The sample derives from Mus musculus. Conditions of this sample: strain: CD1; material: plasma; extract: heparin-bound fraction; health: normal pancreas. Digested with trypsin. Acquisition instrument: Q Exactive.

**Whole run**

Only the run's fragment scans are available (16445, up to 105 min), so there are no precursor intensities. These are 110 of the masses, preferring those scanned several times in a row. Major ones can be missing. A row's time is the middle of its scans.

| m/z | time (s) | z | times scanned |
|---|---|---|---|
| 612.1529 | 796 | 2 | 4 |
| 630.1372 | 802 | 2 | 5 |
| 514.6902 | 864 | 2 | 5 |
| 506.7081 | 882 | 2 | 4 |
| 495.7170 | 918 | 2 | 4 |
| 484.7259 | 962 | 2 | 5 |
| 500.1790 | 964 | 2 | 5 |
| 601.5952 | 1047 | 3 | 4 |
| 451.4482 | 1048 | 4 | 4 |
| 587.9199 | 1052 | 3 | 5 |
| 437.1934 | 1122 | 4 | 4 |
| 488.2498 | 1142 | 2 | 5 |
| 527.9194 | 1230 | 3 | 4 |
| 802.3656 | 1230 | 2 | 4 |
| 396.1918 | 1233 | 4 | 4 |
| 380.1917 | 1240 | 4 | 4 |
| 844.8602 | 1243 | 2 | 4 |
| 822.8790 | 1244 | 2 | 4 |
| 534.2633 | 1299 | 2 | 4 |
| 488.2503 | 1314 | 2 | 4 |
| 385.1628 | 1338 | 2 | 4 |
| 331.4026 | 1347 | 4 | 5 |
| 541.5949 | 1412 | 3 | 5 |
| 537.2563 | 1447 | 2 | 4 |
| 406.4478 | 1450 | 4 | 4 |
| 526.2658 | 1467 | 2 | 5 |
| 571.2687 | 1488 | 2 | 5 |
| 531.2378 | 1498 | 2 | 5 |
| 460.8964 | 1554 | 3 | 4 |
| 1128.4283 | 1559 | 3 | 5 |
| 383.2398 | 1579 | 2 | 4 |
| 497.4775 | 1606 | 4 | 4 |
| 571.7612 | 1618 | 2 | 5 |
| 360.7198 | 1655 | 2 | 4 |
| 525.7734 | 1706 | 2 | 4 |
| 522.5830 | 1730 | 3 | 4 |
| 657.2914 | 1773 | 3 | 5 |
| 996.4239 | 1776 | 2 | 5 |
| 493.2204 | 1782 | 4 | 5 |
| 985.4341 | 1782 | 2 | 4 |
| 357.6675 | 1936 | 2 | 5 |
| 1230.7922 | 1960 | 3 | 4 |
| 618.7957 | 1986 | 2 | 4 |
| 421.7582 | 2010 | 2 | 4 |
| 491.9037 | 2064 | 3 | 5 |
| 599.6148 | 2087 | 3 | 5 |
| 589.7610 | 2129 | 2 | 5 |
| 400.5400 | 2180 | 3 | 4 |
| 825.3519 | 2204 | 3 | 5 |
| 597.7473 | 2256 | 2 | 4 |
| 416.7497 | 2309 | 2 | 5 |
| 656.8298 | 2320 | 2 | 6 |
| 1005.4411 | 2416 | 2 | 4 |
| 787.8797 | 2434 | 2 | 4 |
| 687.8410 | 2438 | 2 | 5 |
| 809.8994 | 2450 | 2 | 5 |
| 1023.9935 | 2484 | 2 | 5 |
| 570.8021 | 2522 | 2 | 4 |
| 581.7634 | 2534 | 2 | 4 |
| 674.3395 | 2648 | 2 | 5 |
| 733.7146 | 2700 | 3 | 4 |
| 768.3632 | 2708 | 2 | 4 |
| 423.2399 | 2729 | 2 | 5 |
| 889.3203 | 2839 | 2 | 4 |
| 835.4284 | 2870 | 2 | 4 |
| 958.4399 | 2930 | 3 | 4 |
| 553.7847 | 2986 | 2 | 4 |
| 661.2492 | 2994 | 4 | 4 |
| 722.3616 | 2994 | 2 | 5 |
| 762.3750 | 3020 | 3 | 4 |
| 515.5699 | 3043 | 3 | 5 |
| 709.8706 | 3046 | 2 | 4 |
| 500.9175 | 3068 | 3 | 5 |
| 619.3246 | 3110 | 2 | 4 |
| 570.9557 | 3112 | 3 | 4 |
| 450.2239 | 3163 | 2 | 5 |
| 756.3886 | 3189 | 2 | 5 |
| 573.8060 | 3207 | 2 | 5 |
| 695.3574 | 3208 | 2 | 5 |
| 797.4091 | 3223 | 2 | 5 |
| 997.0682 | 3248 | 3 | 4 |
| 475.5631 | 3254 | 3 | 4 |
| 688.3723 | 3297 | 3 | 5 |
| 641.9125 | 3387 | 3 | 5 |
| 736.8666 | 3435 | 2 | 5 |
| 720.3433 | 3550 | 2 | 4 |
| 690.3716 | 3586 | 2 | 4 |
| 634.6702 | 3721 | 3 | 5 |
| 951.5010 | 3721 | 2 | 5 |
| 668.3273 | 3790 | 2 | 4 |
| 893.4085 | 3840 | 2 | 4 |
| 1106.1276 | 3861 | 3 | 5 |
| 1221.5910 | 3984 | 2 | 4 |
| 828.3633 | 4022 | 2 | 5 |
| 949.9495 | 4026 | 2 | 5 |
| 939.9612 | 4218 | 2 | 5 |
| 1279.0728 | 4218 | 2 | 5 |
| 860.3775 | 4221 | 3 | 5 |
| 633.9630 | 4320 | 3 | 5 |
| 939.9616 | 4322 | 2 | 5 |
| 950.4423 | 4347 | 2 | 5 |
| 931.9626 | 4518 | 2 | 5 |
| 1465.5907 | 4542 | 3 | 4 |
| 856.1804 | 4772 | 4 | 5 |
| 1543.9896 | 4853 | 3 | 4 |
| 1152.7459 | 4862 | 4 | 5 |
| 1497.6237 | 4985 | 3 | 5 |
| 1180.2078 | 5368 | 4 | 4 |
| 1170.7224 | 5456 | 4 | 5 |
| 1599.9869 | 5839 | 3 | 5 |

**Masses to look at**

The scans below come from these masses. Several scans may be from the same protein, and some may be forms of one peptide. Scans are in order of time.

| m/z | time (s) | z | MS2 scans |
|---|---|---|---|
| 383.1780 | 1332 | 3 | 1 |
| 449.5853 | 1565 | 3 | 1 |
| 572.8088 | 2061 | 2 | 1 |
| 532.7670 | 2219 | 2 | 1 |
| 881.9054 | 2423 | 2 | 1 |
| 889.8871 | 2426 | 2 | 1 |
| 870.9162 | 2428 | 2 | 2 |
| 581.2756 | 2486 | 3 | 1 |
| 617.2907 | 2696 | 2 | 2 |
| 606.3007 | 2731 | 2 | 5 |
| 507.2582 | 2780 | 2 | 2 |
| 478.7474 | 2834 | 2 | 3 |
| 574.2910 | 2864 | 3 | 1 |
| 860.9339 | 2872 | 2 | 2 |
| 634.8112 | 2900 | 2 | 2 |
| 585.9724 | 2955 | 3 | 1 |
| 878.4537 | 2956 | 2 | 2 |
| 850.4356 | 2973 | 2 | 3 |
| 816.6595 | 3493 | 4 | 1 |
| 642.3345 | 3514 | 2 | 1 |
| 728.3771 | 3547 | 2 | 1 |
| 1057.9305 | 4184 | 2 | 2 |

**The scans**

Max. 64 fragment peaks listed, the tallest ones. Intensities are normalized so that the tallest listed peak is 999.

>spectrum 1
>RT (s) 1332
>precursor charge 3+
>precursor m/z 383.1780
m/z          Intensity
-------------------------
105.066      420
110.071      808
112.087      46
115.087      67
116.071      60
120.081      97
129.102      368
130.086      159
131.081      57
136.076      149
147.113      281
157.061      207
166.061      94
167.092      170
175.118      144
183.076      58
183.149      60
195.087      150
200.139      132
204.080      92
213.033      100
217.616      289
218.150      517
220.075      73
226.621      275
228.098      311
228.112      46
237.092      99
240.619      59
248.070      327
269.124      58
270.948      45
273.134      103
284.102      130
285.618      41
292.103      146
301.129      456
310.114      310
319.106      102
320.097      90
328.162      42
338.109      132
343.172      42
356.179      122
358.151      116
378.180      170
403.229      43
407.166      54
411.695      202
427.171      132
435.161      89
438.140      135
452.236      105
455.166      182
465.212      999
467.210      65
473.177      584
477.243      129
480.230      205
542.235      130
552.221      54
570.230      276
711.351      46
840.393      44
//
Explained peaks:
147.11 y1 +K
218.15 y2 +A
378.18 y3 +C[+57.0215]
465.21 y4 +S
301.13 b2 +YH
358.15 b3 +G
473.18 b4 +D
237.09 b4^2+
570.23 b5 +P
285.62 b5^2+
129.10 y1-H2O
130.09 y1-NH3
200.14 y2-H2O
455.17 b4-H2O
552.22 b5-H2O
273.13 a2
542.24 a5
167.09 internal HG-CO
195.09 internal HG
220.08 internal SC[+57.0215]-CO
248.07 internal SC[+57.0215]
310.11 internal HGD
319.11 internal SC[+57.0215]A
407.17 internal HGDP
110.07 imm. H
136.08 imm. Y
Interpretation: YHGDPISC[+57.0215]AK, probability 99%

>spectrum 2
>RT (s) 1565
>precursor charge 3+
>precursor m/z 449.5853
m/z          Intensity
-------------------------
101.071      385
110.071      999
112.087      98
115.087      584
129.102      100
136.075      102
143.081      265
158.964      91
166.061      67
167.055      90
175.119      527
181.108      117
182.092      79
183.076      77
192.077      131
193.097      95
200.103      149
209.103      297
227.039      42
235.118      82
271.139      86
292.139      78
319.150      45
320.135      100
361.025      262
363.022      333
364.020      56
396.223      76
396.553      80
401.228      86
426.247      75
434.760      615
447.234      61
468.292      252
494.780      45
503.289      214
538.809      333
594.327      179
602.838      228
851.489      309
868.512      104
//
Explained peaks: no assignments
Interpretation: no reliable match

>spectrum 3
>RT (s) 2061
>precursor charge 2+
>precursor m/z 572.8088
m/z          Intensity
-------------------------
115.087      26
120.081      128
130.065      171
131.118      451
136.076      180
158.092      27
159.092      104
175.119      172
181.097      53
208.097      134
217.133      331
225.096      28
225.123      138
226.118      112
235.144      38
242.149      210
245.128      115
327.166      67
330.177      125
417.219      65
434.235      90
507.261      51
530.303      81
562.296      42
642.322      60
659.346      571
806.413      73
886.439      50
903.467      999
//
Explained peaks:
175.12 y1 +R
434.24 y4 +TAS
562.30 y5 +Q
659.35 y6 +P
330.18 y6^2+
806.41 y7 +F
903.47 y8 +P
242.15 b2 +IQ
158.09 y1-NH3
642.32 y6-NH3
886.44 y8-NH3
507.26 y9-H2O^2+
225.12 b2-NH3
217.13 internal PF-CO
226.12 internal QP
245.13 internal PF
327.17 internal PQT
120.08 imm. F
Interpretation: IQPFPQTASR, probability 99%

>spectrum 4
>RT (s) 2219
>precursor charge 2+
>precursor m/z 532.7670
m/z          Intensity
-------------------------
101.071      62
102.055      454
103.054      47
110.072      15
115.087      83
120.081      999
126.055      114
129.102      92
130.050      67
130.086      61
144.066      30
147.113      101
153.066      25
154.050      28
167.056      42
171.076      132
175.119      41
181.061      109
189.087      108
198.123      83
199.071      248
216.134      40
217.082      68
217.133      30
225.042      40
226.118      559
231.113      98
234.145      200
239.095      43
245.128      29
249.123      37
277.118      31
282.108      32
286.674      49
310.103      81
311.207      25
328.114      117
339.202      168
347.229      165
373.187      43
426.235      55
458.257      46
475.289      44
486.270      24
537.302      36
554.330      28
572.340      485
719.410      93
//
Explained peaks:
147.11 y1 +K
234.15 y2 +S
347.23 y3 +I
475.29 y4 +Q
572.34 y5 +P
286.67 y5^2+
719.41 y6 +F
217.08 b2 +ES
129.10 y1-H2O
130.09 y1-NH3
216.13 y2-H2O
458.26 y4-NH3
554.33 y5-H2O
199.07 b2-H2O
328.11 b3-H2O
102.06 a1
189.09 a2
198.12 internal PQ-CO
217.13 internal FP-CO
226.12 internal PQ
245.13 internal FP
249.12 internal EF-CO
277.12 internal EF
339.20 internal PQI
373.19 internal FPQ
426.24 internal PQIS
486.27 internal FPQI
101.07 imm. Q
120.08 imm. F
Interpretation: ESEFPQISK, probability 99%

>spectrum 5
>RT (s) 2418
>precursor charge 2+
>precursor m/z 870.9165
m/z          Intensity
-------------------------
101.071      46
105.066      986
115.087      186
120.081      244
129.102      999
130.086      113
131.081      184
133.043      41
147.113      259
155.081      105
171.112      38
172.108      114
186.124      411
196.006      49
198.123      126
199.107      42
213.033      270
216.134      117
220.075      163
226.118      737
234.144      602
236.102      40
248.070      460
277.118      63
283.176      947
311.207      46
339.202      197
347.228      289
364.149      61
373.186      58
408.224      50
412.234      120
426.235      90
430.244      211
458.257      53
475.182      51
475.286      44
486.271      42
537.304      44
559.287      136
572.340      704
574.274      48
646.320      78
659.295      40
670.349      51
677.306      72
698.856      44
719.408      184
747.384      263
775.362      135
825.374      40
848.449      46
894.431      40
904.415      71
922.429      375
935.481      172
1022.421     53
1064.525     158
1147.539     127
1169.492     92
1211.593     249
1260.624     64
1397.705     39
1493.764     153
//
Relative to scan 4, this peptide measures about 676.30 Da heavier. Shared peaks include that scan's y1, y2, y3, y4, y5 and y6.
Explained peaks:
147.11 y1 +K
234.14 y2 +S
347.23 y3 +I
475.29 y4 +Q
572.34 y5 +P
719.41 y6 +F
848.45 y7 +E
935.48 y8 +S
1064.53 y9 +E
1211.59 y10 +F
670.35 y11^2+ +K
698.86 y12^2+ +G
1493.76 y13 +P
747.38 y13^2+
248.07 b2 +SC[+57.0215]
677.31 b6
1022.42 b9 +ESE
1169.49 b10 +F
129.10 y1-H2O
130.09 y1-NH3
216.13 y2-H2O
458.26 y4-NH3
659.30 b6-H2O
220.08 a2
283.18 internal PGK
339.20 internal PQI
364.15 internal FES
373.19 internal FPQ
426.24 internal PQIS
430.24 internal PGKF
486.27 internal FPQI
559.29 internal PGKFE
646.32 internal PGKFES
101.07 imm. Q
120.08 imm. F
133.04 imm. C(cam)
Interpretation: SC[+57.0215]PGKFESEFPQISK, probability 99%

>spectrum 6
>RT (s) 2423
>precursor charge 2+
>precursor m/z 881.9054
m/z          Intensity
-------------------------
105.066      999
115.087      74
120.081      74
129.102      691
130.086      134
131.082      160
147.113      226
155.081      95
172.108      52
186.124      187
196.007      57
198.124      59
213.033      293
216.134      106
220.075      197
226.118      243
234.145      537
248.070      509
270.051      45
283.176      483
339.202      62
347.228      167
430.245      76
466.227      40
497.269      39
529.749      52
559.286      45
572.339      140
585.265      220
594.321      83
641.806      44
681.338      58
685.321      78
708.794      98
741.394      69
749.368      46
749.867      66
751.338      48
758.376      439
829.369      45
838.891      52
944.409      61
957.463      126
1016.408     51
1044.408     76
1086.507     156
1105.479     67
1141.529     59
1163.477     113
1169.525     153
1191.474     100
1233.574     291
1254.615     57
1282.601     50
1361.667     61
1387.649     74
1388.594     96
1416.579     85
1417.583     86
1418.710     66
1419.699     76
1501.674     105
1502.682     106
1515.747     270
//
Relative to scan 5, the neutral mass is about 21.98 Da heavier. Recurring here: that scan's b2, y1, y2, y3 and y5. Shifted by that mass: that scan's b9 to 1044.41, b10 to 1191.47, y8 to 957.46, y9 to 1086.51, y10 to 1233.57.
Explained peaks:
147.11 y1 +K
234.15 y2 +S
347.23 y3 +I
572.34 y5 +PQ
957.46 y8 +SE[+21.9819]F
1086.51 y9 +E
1233.57 y10 +F
1361.67 y11 +K
681.34 y11^2+
1515.75 y13 +PG
758.38 y13^2+
248.07 b2 +SC[+57.0215]
1044.41 b9
1191.47 b10 +F
1416.58 b12 +PQ
708.79 b12^2+
129.10 y1-H2O
130.09 y1-NH3
216.13 y2-H2O
749.37 y13-H2O^2+
749.87 y13-NH3^2+
220.08 a2
1016.41 a9
1163.48 a10
1388.59 a12
155.08 internal PG
186.12 internal GK
198.12 internal PQ-CO
226.12 internal PQ
283.18 internal PGK
339.20 internal PQI
430.25 internal PGKF
559.29 internal PGKFE
120.08 imm. F
1417.58 b12 iso1
Interpretation: SC[+57.0215]PGKFESEFPQISK and a sodium ion in place of a proton (+21.982 Da), position not fixed by the fragments, probability 90%

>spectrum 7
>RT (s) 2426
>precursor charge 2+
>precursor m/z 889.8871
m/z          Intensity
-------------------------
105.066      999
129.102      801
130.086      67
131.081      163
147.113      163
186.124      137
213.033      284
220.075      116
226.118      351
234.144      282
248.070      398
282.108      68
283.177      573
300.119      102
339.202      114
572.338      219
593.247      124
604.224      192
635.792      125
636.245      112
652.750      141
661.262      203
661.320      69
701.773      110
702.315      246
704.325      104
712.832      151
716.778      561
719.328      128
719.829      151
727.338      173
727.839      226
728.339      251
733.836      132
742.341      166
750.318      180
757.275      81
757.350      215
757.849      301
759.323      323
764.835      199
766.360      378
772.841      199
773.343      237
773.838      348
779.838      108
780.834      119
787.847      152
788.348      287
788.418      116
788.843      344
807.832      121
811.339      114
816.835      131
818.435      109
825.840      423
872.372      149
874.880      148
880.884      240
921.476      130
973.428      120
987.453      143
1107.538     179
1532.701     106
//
Relative to scan 5, this peptide measures about 37.94 Da heavier. The peaks in common include that scan's b2, y1, y2 and y5. Moved by the same mass, divided by the ion's charge: scan 5's y8 to 973.43, y13^2+ to 766.36.
Explained peaks:
147.11 y1 +K
234.14 y2 +S
572.34 y5 +PQI
973.43 y8 +SE[+37.9469]F
766.36 y13^2+
248.07 b2 +SC[+57.0215]
604.22 b10^2+
652.75 b11^2+ +P
716.78 b12^2+ +Q
816.84 b14^2+ +IS
129.10 y1-H2O
130.09 y1-NH3
757.35 y13-H2O^2+
757.85 y13-NH3^2+
807.83 b14-H2O^2+
220.08 a2
880.88 p-H2O^2+
283.18 internal PGK
339.20 internal PQI
Interpretation: SC[+57.0215]PGKFESEFPQISK with a calcium ion in place of two protons (+37.947 Da) (unlocalised), probability 90%

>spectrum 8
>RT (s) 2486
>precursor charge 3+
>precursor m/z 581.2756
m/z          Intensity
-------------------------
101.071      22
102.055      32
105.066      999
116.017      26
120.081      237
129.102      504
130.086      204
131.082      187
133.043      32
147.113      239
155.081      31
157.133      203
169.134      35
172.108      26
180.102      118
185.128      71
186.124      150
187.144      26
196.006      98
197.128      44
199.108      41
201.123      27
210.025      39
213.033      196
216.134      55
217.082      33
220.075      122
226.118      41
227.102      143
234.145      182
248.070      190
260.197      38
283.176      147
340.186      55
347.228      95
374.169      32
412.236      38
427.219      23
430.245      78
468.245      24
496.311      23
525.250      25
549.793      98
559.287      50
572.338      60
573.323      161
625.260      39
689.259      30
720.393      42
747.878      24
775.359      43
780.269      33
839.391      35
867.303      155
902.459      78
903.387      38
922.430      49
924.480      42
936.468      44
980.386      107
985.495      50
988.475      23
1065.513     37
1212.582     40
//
Against scan 5, this peptide measures about 0.99 Da heavier. Shared peaks include scan 5's b2, y1, y2 and y3. Moved by the same mass: that scan's y5 to 573.32, y6 to 720.39, y8 to 936.47, y9 to 1065.51, y10 to 1212.58.
Explained peaks:
147.11 y1 +K
234.15 y2 +S
347.23 y3 +I
573.32 y5 +PQ[+0.9840]
720.39 y6 +F
936.47 y8 +SE
1065.51 y9 +E
1212.58 y10 +F
747.88 y13^2+ +PGK
248.07 b2 +SC[+57.0215]
129.10 y1-H2O
130.09 y1-NH3
216.13 y2-H2O
625.26 b11-NH3^2+
220.08 a2
283.18 internal PGK
340.19 internal PQ[+0.9840]I
374.17 internal EFP
427.22 internal PQ[+0.9840]IS
430.25 internal PGKF
559.29 internal PGKFE
102.06 imm. E
120.08 imm. F
133.04 imm. C(cam)
Interpretation: SC[+57.0215]PGKFESEFPQ[+0.9840]ISK, probability 95%

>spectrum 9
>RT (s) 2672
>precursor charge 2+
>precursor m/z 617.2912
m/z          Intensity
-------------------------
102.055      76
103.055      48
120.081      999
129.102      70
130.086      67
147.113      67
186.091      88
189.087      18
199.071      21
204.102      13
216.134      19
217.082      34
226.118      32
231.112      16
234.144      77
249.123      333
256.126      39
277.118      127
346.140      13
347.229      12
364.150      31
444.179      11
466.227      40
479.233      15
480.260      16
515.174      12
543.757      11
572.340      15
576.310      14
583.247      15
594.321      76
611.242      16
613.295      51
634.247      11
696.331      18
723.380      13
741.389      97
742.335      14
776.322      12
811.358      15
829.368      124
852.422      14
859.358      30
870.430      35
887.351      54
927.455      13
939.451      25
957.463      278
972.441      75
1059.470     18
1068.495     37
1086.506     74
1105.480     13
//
Against scan 6, the neutral mass is about 529.23 Da lighter. The peaks in common include that scan's y1, y2, y3, y5, y8 and y9. Shifted by that mass: scan 6's b9 to 515.17 (b4 here), b12 to 887.35 (b7 here).
Explained peaks:
147.11 y1 +K
234.14 y2 +S
347.23 y3 +I
572.34 y5 +PQ
870.43 y7 +E[+21.9819]F
957.46 y8 +S
479.23 y8^2+
1086.51 y9 +E
543.76 y9^2+
277.12 b2 +FE
364.15 b3 +S
515.17 b4 +E[+21.9819]
887.35 b7 +FPQ
129.10 y1-H2O
130.09 y1-NH3
216.13 y2-H2O
852.42 y7-H2O
939.45 y8-H2O
1068.50 y9-H2O
346.14 b3-H2O
249.12 a2
859.36 a7
189.09 internal ES-CO
199.07 internal ES-H2O
217.08 internal ES
226.12 internal PQ
102.06 imm. E
120.08 imm. F
Interpretation: FESEFPQISK and a sodium ion in place of a proton (+21.982 Da), position not fixed by the fragments, probability 90%

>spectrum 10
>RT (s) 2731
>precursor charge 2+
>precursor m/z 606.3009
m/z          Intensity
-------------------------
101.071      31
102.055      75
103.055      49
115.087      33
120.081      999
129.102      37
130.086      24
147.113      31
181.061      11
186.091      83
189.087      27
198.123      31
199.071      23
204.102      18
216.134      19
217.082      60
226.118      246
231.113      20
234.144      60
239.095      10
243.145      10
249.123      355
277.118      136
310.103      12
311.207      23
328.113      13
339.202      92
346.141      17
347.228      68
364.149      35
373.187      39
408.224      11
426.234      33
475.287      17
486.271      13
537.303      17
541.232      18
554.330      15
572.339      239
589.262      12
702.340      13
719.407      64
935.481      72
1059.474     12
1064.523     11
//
Compared with scan 9, the neutral mass is about 21.98 Da lighter. Recurring here: that scan's b2, b3, y1, y2, y3 and y5. Moved by the same mass: that scan's y8 to 935.48, y9 to 1064.52.
Explained peaks:
147.11 y1 +K
234.14 y2 +S
347.23 y3 +I
475.29 y4 +Q
572.34 y5 +P
719.41 y6 +F
935.48 y8 +SE
1064.52 y9 +E
277.12 b2 +FE
364.15 b3 +S
129.10 y1-H2O
130.09 y1-NH3
216.13 y2-H2O
554.33 y5-H2O
346.14 b3-H2O
249.12 a2
189.09 internal ES-CO
198.12 internal PQ-CO
199.07 internal ES-H2O
217.08 internal ES
226.12 internal PQ
339.20 internal PQI
373.19 internal FPQ
426.23 internal PQIS
486.27 internal FPQI
101.07 imm. Q
102.06 imm. E
120.08 imm. F
Interpretation: FESEFPQISK, probability 99%

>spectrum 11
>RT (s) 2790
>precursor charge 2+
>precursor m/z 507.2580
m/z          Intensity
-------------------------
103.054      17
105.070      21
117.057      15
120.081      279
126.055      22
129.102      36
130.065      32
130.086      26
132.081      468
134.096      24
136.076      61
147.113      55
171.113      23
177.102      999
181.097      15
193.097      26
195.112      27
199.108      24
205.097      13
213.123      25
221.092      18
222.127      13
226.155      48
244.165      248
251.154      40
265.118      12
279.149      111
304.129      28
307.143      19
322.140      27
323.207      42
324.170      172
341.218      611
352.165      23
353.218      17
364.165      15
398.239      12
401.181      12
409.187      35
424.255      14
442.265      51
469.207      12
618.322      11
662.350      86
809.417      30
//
Explained peaks:
147.11 y1 +K
244.17 y2 +P
341.22 y3 +P
442.27 y4 +T
662.35 y6 +GY
809.42 y7 +F
205.10 b1 +[+57.0215]-F
352.17 b2 +F
409.19 b3 +G
129.10 y1-H2O
130.09 y1-NH3
226.16 y2-H2O
323.21 y3-H2O
424.26 y4-H2O
213.12 y4-NH3^2+
177.10 a1
324.17 a2
171.11 internal TP-CO
181.10 internal TP-H2O
193.10 internal GY-CO
195.11 internal PP
199.11 internal TP
221.09 internal GY
265.12 internal YT
304.13 internal GYT-H2O
322.14 internal GYT
469.21 internal FGYT
120.08 imm. F
136.08 imm. Y
Interpretation: [+57.0215]-FFGYTPPK, probability 90%

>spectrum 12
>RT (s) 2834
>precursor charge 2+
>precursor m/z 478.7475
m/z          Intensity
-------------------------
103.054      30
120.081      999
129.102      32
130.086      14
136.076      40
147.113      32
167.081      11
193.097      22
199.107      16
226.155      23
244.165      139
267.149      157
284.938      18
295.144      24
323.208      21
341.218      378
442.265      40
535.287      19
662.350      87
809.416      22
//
Compared with scan 11, this peptide measures about 57.02 Da lighter. Shared peaks include scan 11's y1, y2, y3, y4, y6 and y7. Moved by the same mass: that scan's b2 to 295.14.
Explained peaks:
147.11 y1 +K
244.17 y2 +P
341.22 y3 +P
442.27 y4 +T
662.35 y6 +GY
809.42 y7 +F
295.14 b2 +FF
129.10 y1-H2O
130.09 y1-NH3
226.16 y2-H2O
323.21 y3-H2O
267.15 a2
199.11 internal TP
120.08 imm. F
136.08 imm. Y
Interpretation: FFGYTPPK, probability 99%

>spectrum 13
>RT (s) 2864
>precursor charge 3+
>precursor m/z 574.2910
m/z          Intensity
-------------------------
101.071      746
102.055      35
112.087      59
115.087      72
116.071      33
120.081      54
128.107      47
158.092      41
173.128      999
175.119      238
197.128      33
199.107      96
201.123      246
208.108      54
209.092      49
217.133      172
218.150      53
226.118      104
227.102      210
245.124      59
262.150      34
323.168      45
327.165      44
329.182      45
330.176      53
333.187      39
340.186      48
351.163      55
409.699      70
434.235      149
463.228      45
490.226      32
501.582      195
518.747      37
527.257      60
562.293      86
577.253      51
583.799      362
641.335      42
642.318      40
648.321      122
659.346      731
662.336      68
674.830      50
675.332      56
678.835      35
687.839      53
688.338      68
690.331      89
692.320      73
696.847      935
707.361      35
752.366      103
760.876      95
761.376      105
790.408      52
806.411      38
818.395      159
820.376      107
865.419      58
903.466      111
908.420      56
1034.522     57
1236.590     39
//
Against scan 3, the neutral mass is about 576.25 Da heavier. The peaks in common include that scan's y1, y4, y5, y6, y6^2+, y7 and y8. Moved by the same mass: that scan's b2 to 818.40 (b7 here).
Explained peaks:
175.12 y1 +R
262.15 y2 +S
333.19 y3 +A
434.24 y4 +T
562.29 y5 +Q
659.35 y6 +P
330.18 y6^2+
806.41 y7 +F
903.47 y8 +P
648.32 y11^2+ +E[+21.9819]IQ
696.85 y12^2+ +P
760.88 y13^2+ +Q
201.12 b2 +SL
329.18 b3 +Q
577.25 b5 +PE[+21.9819]
818.40 b7 +IQ
158.09 y1-NH3
245.12 y2-NH3
641.34 y6-H2O
642.32 y6-NH3
687.84 y12-H2O^2+
688.34 y12-NH3^2+
752.37 y13-NH3^2+
173.13 a2
790.41 a7
226.12 internal QP
327.17 internal PQT
490.23 internal LQPE[+21.9819]
101.07 imm. Q
112.09 imm. R-NH3
120.08 imm. F
761.38 y13^2+ iso1
Interpretation: SLQPEIQPFPQTASR with a sodium ion in place of a proton (+21.982 Da); the site is not settled, probability 90%

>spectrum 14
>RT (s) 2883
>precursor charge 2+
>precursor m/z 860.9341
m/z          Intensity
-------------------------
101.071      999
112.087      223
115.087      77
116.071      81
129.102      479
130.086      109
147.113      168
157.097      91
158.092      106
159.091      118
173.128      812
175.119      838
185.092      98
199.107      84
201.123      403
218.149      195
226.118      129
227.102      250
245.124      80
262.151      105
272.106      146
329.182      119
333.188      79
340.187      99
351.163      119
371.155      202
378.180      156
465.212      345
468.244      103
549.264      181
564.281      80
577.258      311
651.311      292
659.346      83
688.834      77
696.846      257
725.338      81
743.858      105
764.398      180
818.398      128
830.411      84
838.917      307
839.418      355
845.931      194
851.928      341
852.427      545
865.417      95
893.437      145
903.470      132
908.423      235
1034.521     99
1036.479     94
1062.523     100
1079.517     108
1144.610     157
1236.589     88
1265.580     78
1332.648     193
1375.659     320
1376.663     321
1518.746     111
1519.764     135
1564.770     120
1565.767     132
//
Same neutral mass as scan 13, in a different charge state and at about the same time. Recurring here: that scan's b5, b7, y1, y2, y3, y6, y8 and y12^2+.
Explained peaks:
175.12 y1 +R
262.15 y2 +S
333.19 y3 +A
659.35 y6 +PQT
903.47 y8 +PF
1144.61 y10 +IQ
696.85 y12^2+ +PE[+21.9819]
201.12 b2 +SL
329.18 b3 +Q
577.26 b5 +PE[+21.9819]
818.40 b7 +IQ
1062.52 b9 +PF
158.09 y1-NH3
245.12 y2-NH3
1375.66 y12-NH3
173.13 a2
549.26 a5
1034.52 a9
851.93 p-H2O^2+
852.43 p-NH3^2+
101.07 imm. Q
112.09 imm. R-NH3
1376.66 y12-NH3 iso1
Interpretation: SLQPEIQPFPQTASR + a sodium ion in place of a proton (+21.982 Da) (site open), probability 90%

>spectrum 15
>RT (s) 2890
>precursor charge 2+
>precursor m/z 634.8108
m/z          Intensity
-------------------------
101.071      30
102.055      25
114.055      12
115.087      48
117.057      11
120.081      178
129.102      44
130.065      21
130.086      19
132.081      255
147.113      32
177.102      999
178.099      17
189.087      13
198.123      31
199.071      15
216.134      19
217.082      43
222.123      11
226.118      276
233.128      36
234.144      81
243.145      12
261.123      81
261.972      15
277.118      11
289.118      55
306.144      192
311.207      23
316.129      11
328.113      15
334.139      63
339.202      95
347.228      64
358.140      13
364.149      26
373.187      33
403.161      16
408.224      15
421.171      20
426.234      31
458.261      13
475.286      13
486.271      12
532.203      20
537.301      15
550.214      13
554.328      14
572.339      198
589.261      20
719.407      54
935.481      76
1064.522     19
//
Against scan 10, this peptide measures about 57.02 Da heavier. The peaks in common include scan 10's y1, y2, y3, y4, y5, y6, y8 and y9. Moved by the same mass: scan 10's b2 to 334.14, b3 to 421.17.
Explained peaks:
147.11 y1 +K
234.14 y2 +S
347.23 y3 +I
475.29 y4 +Q
572.34 y5 +P
719.41 y6 +F
935.48 y8 +SE
1064.52 y9 +E
334.14 b2 +[+57.0215]-FE
421.17 b3 +S
550.21 b4 +E
129.10 y1-H2O
130.09 y1-NH3
216.13 y2-H2O
458.26 y4-NH3
554.33 y5-H2O
316.13 b2-H2O
403.16 b3-H2O
532.20 b4-H2O
177.10 a1
306.14 a2
189.09 internal ES-CO
198.12 internal PQ-CO
199.07 internal ES-H2O
217.08 internal ES
226.12 internal PQ
277.12 internal EF
339.20 internal PQI
364.15 internal SEF
373.19 internal FPQ
426.23 internal PQIS
486.27 internal FPQI
101.07 imm. Q
102.06 imm. E
120.08 imm. F
Interpretation: [+57.0215]-FESEFPQISK, probability 90%

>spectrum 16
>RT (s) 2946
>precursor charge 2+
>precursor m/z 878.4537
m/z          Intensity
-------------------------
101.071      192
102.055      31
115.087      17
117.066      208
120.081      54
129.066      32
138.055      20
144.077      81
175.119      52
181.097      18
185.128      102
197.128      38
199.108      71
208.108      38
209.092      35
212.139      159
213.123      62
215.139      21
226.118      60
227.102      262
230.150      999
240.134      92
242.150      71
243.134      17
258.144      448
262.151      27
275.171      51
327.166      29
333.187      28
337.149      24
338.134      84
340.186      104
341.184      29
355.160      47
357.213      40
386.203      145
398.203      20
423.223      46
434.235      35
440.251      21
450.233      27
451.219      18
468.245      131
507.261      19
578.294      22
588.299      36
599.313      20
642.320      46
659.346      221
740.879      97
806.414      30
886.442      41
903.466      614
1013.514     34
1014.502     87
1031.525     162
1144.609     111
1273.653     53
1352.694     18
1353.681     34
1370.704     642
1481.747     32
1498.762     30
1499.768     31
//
Compared with scan 14, this peptide measures about 35.04 Da heavier. The peaks in common include that scan's y1, y2, y3, y6, y8 and y10.
Explained peaks:
175.12 y1 +R
262.15 y2 +S
333.19 y3 +A
434.24 y4 +T
659.35 y6 +PQ
806.41 y7 +F
903.47 y8 +P
1031.53 y9 +Q
1144.61 y10 +I
1273.65 y11 +E
1370.70 y12 +P
1498.76 y13 +Q
258.14 b2 +[+57.0215]-SL
386.20 b3 +Q
642.32 y6-NH3
886.44 y8-NH3
1013.51 y9-H2O
1014.50 y9-NH3
507.26 y9-H2O^2+
1352.69 y12-H2O
1353.68 y12-NH3
1481.75 y13-NH3
740.88 y13-H2O^2+
240.13 b2-H2O
117.07 a1
230.15 a2
199.11 internal PE-CO
209.09 internal PE-H2O
215.14 internal EI-CO
226.12 internal QP
227.10 internal PE
242.15 internal LQ
243.13 internal EI
327.17 internal PQT
337.15 internal QPE-H2O
340.19 internal PEI
355.16 internal QPE
398.20 internal PQTA
468.25 internal LQPE
101.07 imm. Q
102.06 imm. E
120.08 imm. F
1499.77 y13 iso1
Interpretation: [+57.0215]-SLQPEIQPFPQTASR, probability 75%

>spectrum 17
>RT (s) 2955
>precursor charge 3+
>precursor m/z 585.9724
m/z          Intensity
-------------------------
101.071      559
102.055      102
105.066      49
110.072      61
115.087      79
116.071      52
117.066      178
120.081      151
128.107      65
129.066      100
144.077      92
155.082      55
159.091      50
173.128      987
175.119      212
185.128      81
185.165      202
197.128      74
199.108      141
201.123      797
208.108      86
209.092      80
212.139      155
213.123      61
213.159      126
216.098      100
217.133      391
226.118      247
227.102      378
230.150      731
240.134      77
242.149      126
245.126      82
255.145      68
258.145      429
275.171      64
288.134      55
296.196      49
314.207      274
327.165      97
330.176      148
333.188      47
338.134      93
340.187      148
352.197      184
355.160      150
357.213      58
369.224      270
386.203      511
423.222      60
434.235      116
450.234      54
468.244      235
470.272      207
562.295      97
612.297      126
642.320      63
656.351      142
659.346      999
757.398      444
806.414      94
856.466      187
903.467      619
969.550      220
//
Compared with scan 14, the neutral mass is about 35.04 Da heavier. The peaks in common include scan 14's y1, y3, y6 and y8. Moved by the same mass: that scan's b5 to 612.30.
Explained peaks:
175.12 y1 +R
333.19 y3 +AS
434.24 y4 +T
562.30 y5 +Q
659.35 y6 +P
330.18 y6^2+
806.41 y7 +F
903.47 y8 +P
258.15 b2 +[+57.0215]-SL
386.20 b3 +Q
612.30 b5 +PE
245.13 y2-NH3
642.32 y6-NH3
240.13 b2-H2O
117.07 a1
230.15 a2
327.17 internal PQT
340.19 internal PEI
355.16 internal QPE
468.24 internal LQPE
101.07 imm. Q
102.06 imm. E
120.08 imm. F
Interpretation: [+57.0215]-SLQPEIQPFPQTASR, probability 75%

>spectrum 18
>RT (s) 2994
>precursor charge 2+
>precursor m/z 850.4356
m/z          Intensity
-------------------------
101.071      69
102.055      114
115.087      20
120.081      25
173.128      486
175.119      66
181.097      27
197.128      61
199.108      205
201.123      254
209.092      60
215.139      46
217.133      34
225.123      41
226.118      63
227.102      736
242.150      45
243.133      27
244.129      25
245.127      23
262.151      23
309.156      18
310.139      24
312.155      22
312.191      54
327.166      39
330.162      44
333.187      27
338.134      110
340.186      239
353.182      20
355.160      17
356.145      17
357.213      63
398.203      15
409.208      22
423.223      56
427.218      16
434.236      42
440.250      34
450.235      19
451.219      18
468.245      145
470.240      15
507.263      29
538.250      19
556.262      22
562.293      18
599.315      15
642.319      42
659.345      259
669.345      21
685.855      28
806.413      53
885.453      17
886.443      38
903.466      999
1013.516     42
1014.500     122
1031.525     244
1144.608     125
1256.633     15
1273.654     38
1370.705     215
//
Relative to scan 13, the neutral mass is about 20.99 Da lighter. Shared peaks include that scan's y1, y2, y3, y4, y5, y6, y7 and y8. Moved by the same mass: scan 13's b5 to 556.26.
Explained peaks:
175.12 y1 +R
262.15 y2 +S
333.19 y3 +A
434.24 y4 +T
562.29 y5 +Q
659.35 y6 +P
806.41 y7 +F
903.47 y8 +P
1031.53 y9 +Q
1144.61 y10 +I
1273.65 y11 +E
1370.71 y12 +P
685.86 y12^2+
201.12 b2 +SL
330.16 b3 +Q[+0.9840]
427.22 b4 +P
556.26 b5 +E
669.35 b6 +I
245.13 y2-NH3
642.32 y6-NH3
885.45 y8-H2O
886.44 y8-NH3
1013.52 y9-H2O
1014.50 y9-NH3
507.26 y9-H2O^2+
1256.63 y11-NH3
312.16 b3-H2O
409.21 b4-H2O
538.25 b5-H2O
173.13 a2
199.11 internal Q[+0.9840]P-CO
215.14 internal LQ[+0.9840]-CO
226.12 internal QP
227.10 internal Q[+0.9840]P
242.15 internal IQ
243.13 internal LQ[+0.9840]
309.16 internal PQT-H2O
327.17 internal PQT
338.13 internal Q[+0.9840]PE-H2O
340.19 internal LQ[+0.9840]P
356.15 internal Q[+0.9840]PE
398.20 internal PQTA
468.25 internal PEIQ
470.24 internal QPFP
101.07 imm. Q
102.06 imm. E
120.08 imm. F
Interpretation: SLQ[+0.9840]PEIQPFPQTASR, probability 99%

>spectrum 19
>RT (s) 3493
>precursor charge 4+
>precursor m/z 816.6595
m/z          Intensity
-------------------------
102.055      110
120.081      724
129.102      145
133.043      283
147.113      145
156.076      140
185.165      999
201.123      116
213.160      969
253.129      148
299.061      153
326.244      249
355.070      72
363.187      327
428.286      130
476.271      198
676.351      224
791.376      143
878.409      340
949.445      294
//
Explained peaks:
147.11 y1 +K
363.19 y3 +SE
476.27 y4 +I
676.35 y6 +AE
791.38 y7 +D
878.41 y8 +S
949.45 y9 +A
213.16 b2 +VL
326.24 b3 +I
129.10 y1-H2O
185.17 a2
201.12 internal SL
102.06 imm. E
120.08 imm. F
133.04 imm. C(cam)
Interpretation: VLIVEPEGIKQEHTFSSLFC[+57.0215]ASDAEISEK, probability 90%

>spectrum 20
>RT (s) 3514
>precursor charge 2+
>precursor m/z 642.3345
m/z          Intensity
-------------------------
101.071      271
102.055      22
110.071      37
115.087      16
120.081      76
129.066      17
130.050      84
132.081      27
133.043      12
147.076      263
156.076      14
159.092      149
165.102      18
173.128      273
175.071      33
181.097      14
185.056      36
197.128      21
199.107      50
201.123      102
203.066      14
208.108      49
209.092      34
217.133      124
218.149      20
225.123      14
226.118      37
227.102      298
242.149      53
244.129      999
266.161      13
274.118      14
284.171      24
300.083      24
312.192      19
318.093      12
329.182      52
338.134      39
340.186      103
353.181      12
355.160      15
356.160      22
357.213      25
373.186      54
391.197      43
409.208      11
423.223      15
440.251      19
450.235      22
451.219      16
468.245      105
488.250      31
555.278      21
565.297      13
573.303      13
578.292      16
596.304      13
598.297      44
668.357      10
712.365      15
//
Explained peaks:
147.08 y1 +Q
244.13 y2 +P
391.20 y3 +F
488.25 y4 +P
201.12 b2 +SL
329.18 b3 +Q
555.28 b5 +PE
668.36 b6 +I
129.07 y1-H2O
130.05 y1-NH3
226.12 y2-H2O
227.10 y2-NH3
373.19 y3-H2O
712.37 y6-NH3
409.21 b4-NH3
173.13 a2
242.15 internal LQ
340.19 internal PEI
355.16 internal QPE
468.25 internal LQPE
565.30 internal PEIQP
101.07 imm. Q
102.06 imm. E
120.08 imm. F
Interpretation: SLQPEIQPFPQ, probability 99%

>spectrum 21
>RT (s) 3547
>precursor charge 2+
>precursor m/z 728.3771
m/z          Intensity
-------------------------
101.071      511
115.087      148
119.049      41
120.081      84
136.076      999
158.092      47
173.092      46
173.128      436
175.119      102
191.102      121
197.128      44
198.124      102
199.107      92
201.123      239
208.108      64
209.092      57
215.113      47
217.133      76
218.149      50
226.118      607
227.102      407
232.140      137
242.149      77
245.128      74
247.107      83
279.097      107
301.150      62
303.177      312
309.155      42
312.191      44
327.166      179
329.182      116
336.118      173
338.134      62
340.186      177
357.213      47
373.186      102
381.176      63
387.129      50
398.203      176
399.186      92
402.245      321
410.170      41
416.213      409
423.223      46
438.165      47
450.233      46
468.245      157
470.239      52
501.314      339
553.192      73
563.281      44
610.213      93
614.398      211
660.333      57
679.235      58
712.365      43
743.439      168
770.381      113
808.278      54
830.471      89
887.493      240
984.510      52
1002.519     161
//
Relative to scan 20, this peptide measures about 172.09 Da heavier. Shared peaks include that scan's b2 and b3. Moved by the same mass: that scan's y2 to 416.21 (y4 here), y3 to 563.28 (y5 here), y4 to 660.33 (y6 here).
Explained peaks:
191.10 y2 +TA
416.21 y4 +PQ
563.28 y5 +F
660.33 y6 +P
201.12 b2 +SL
329.18 b3 +Q
173.09 y2-H2O
301.15 y3-H2O
398.20 y4-H2O
399.19 y4-NH3
770.38 y7-H2O
173.13 a2
309.16 internal PQT-H2O
327.17 internal PQT
340.19 internal PEI
373.19 internal QPF
468.25 internal LQPE
470.24 internal QPFP
712.37 internal PEIQPF
101.07 imm. Q
120.08 imm. F
Interpretation: SLQPEIQPFPQTA, probability 99%

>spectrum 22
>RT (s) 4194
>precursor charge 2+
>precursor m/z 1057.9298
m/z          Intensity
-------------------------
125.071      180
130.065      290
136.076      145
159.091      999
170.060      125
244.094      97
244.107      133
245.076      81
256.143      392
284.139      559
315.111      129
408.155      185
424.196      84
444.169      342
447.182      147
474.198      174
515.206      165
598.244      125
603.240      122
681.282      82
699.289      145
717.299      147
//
Explained peaks: no assignments
Interpretation: unassigned

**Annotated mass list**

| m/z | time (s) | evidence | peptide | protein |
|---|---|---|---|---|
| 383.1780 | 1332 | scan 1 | YHGDPISC[+57.0215]AK | C1s1 |
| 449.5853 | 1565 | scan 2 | unlabelled | - |
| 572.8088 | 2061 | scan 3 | IQPFPQTASR | Hrg |
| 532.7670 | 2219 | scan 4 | ESEFPQISK | Hrg |
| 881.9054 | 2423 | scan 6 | SC[+57.0215]PGKFESEFPQISK + a sodium ion in place of a proton (+21.982 Da) (site open) | Hrg |
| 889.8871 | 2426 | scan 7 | SC[+57.0215]PGKFESEFPQISK + a calcium ion in place of two protons (+37.947 Da) (site open) | Hrg |
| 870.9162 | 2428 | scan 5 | SC[+57.0215]PGKFESEFPQISK | Hrg |
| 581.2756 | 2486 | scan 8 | SC[+57.0215]PGKFESEFPQ[+0.9840]ISK | Hrg |
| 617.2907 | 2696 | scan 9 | FESEFPQISK and a sodium ion in place of a proton (+21.982 Da), position not fixed by the fragments | Hrg |
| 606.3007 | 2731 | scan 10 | FESEFPQISK | Hrg |
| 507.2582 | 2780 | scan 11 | [+57.0215]-FFGYTPPK | Hrg |
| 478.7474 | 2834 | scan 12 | FFGYTPPK | Hrg |
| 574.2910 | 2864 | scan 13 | SLQPEIQPFPQTASR plus a sodium ion in place of a proton (+21.982 Da), site not determined | Hrg |
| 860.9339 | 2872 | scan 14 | SLQPEIQPFPQTASR with a sodium ion in place of a proton (+21.982 Da); the site is not settled | Hrg |
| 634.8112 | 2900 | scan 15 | [+57.0215]-FESEFPQISK | Hrg |
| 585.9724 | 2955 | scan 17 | [+57.0215]-SLQPEIQPFPQTASR (uncertain) | Hrg, if the peptide is right |
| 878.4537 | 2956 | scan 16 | [+57.0215]-SLQPEIQPFPQTASR (uncertain) | Hrg, if the peptide is right |
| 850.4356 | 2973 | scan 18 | SLQ[+0.9840]PEIQPFPQTASR | Hrg |
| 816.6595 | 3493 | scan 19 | VLIVEPEGIKQEHTFSSLFC[+57.0215]ASDAEISEK | Mug1 |
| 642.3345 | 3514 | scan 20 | SLQPEIQPFPQ | Hrg |
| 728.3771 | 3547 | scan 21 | SLQPEIQPFPQTA | Hrg |
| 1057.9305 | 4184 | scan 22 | unlabelled | - |

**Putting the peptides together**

- Scans 3, 4, 5, 6, 7, 8, 9, 10, 11, 12, 13, 14, 15, 18, 20 and 21: 8 peptides of Histidine-rich glycoprotein (Hrg, Q9ESB3). These scans cover residues 488-525 of its 525 residues. Scans 16 and 17 may belong here too.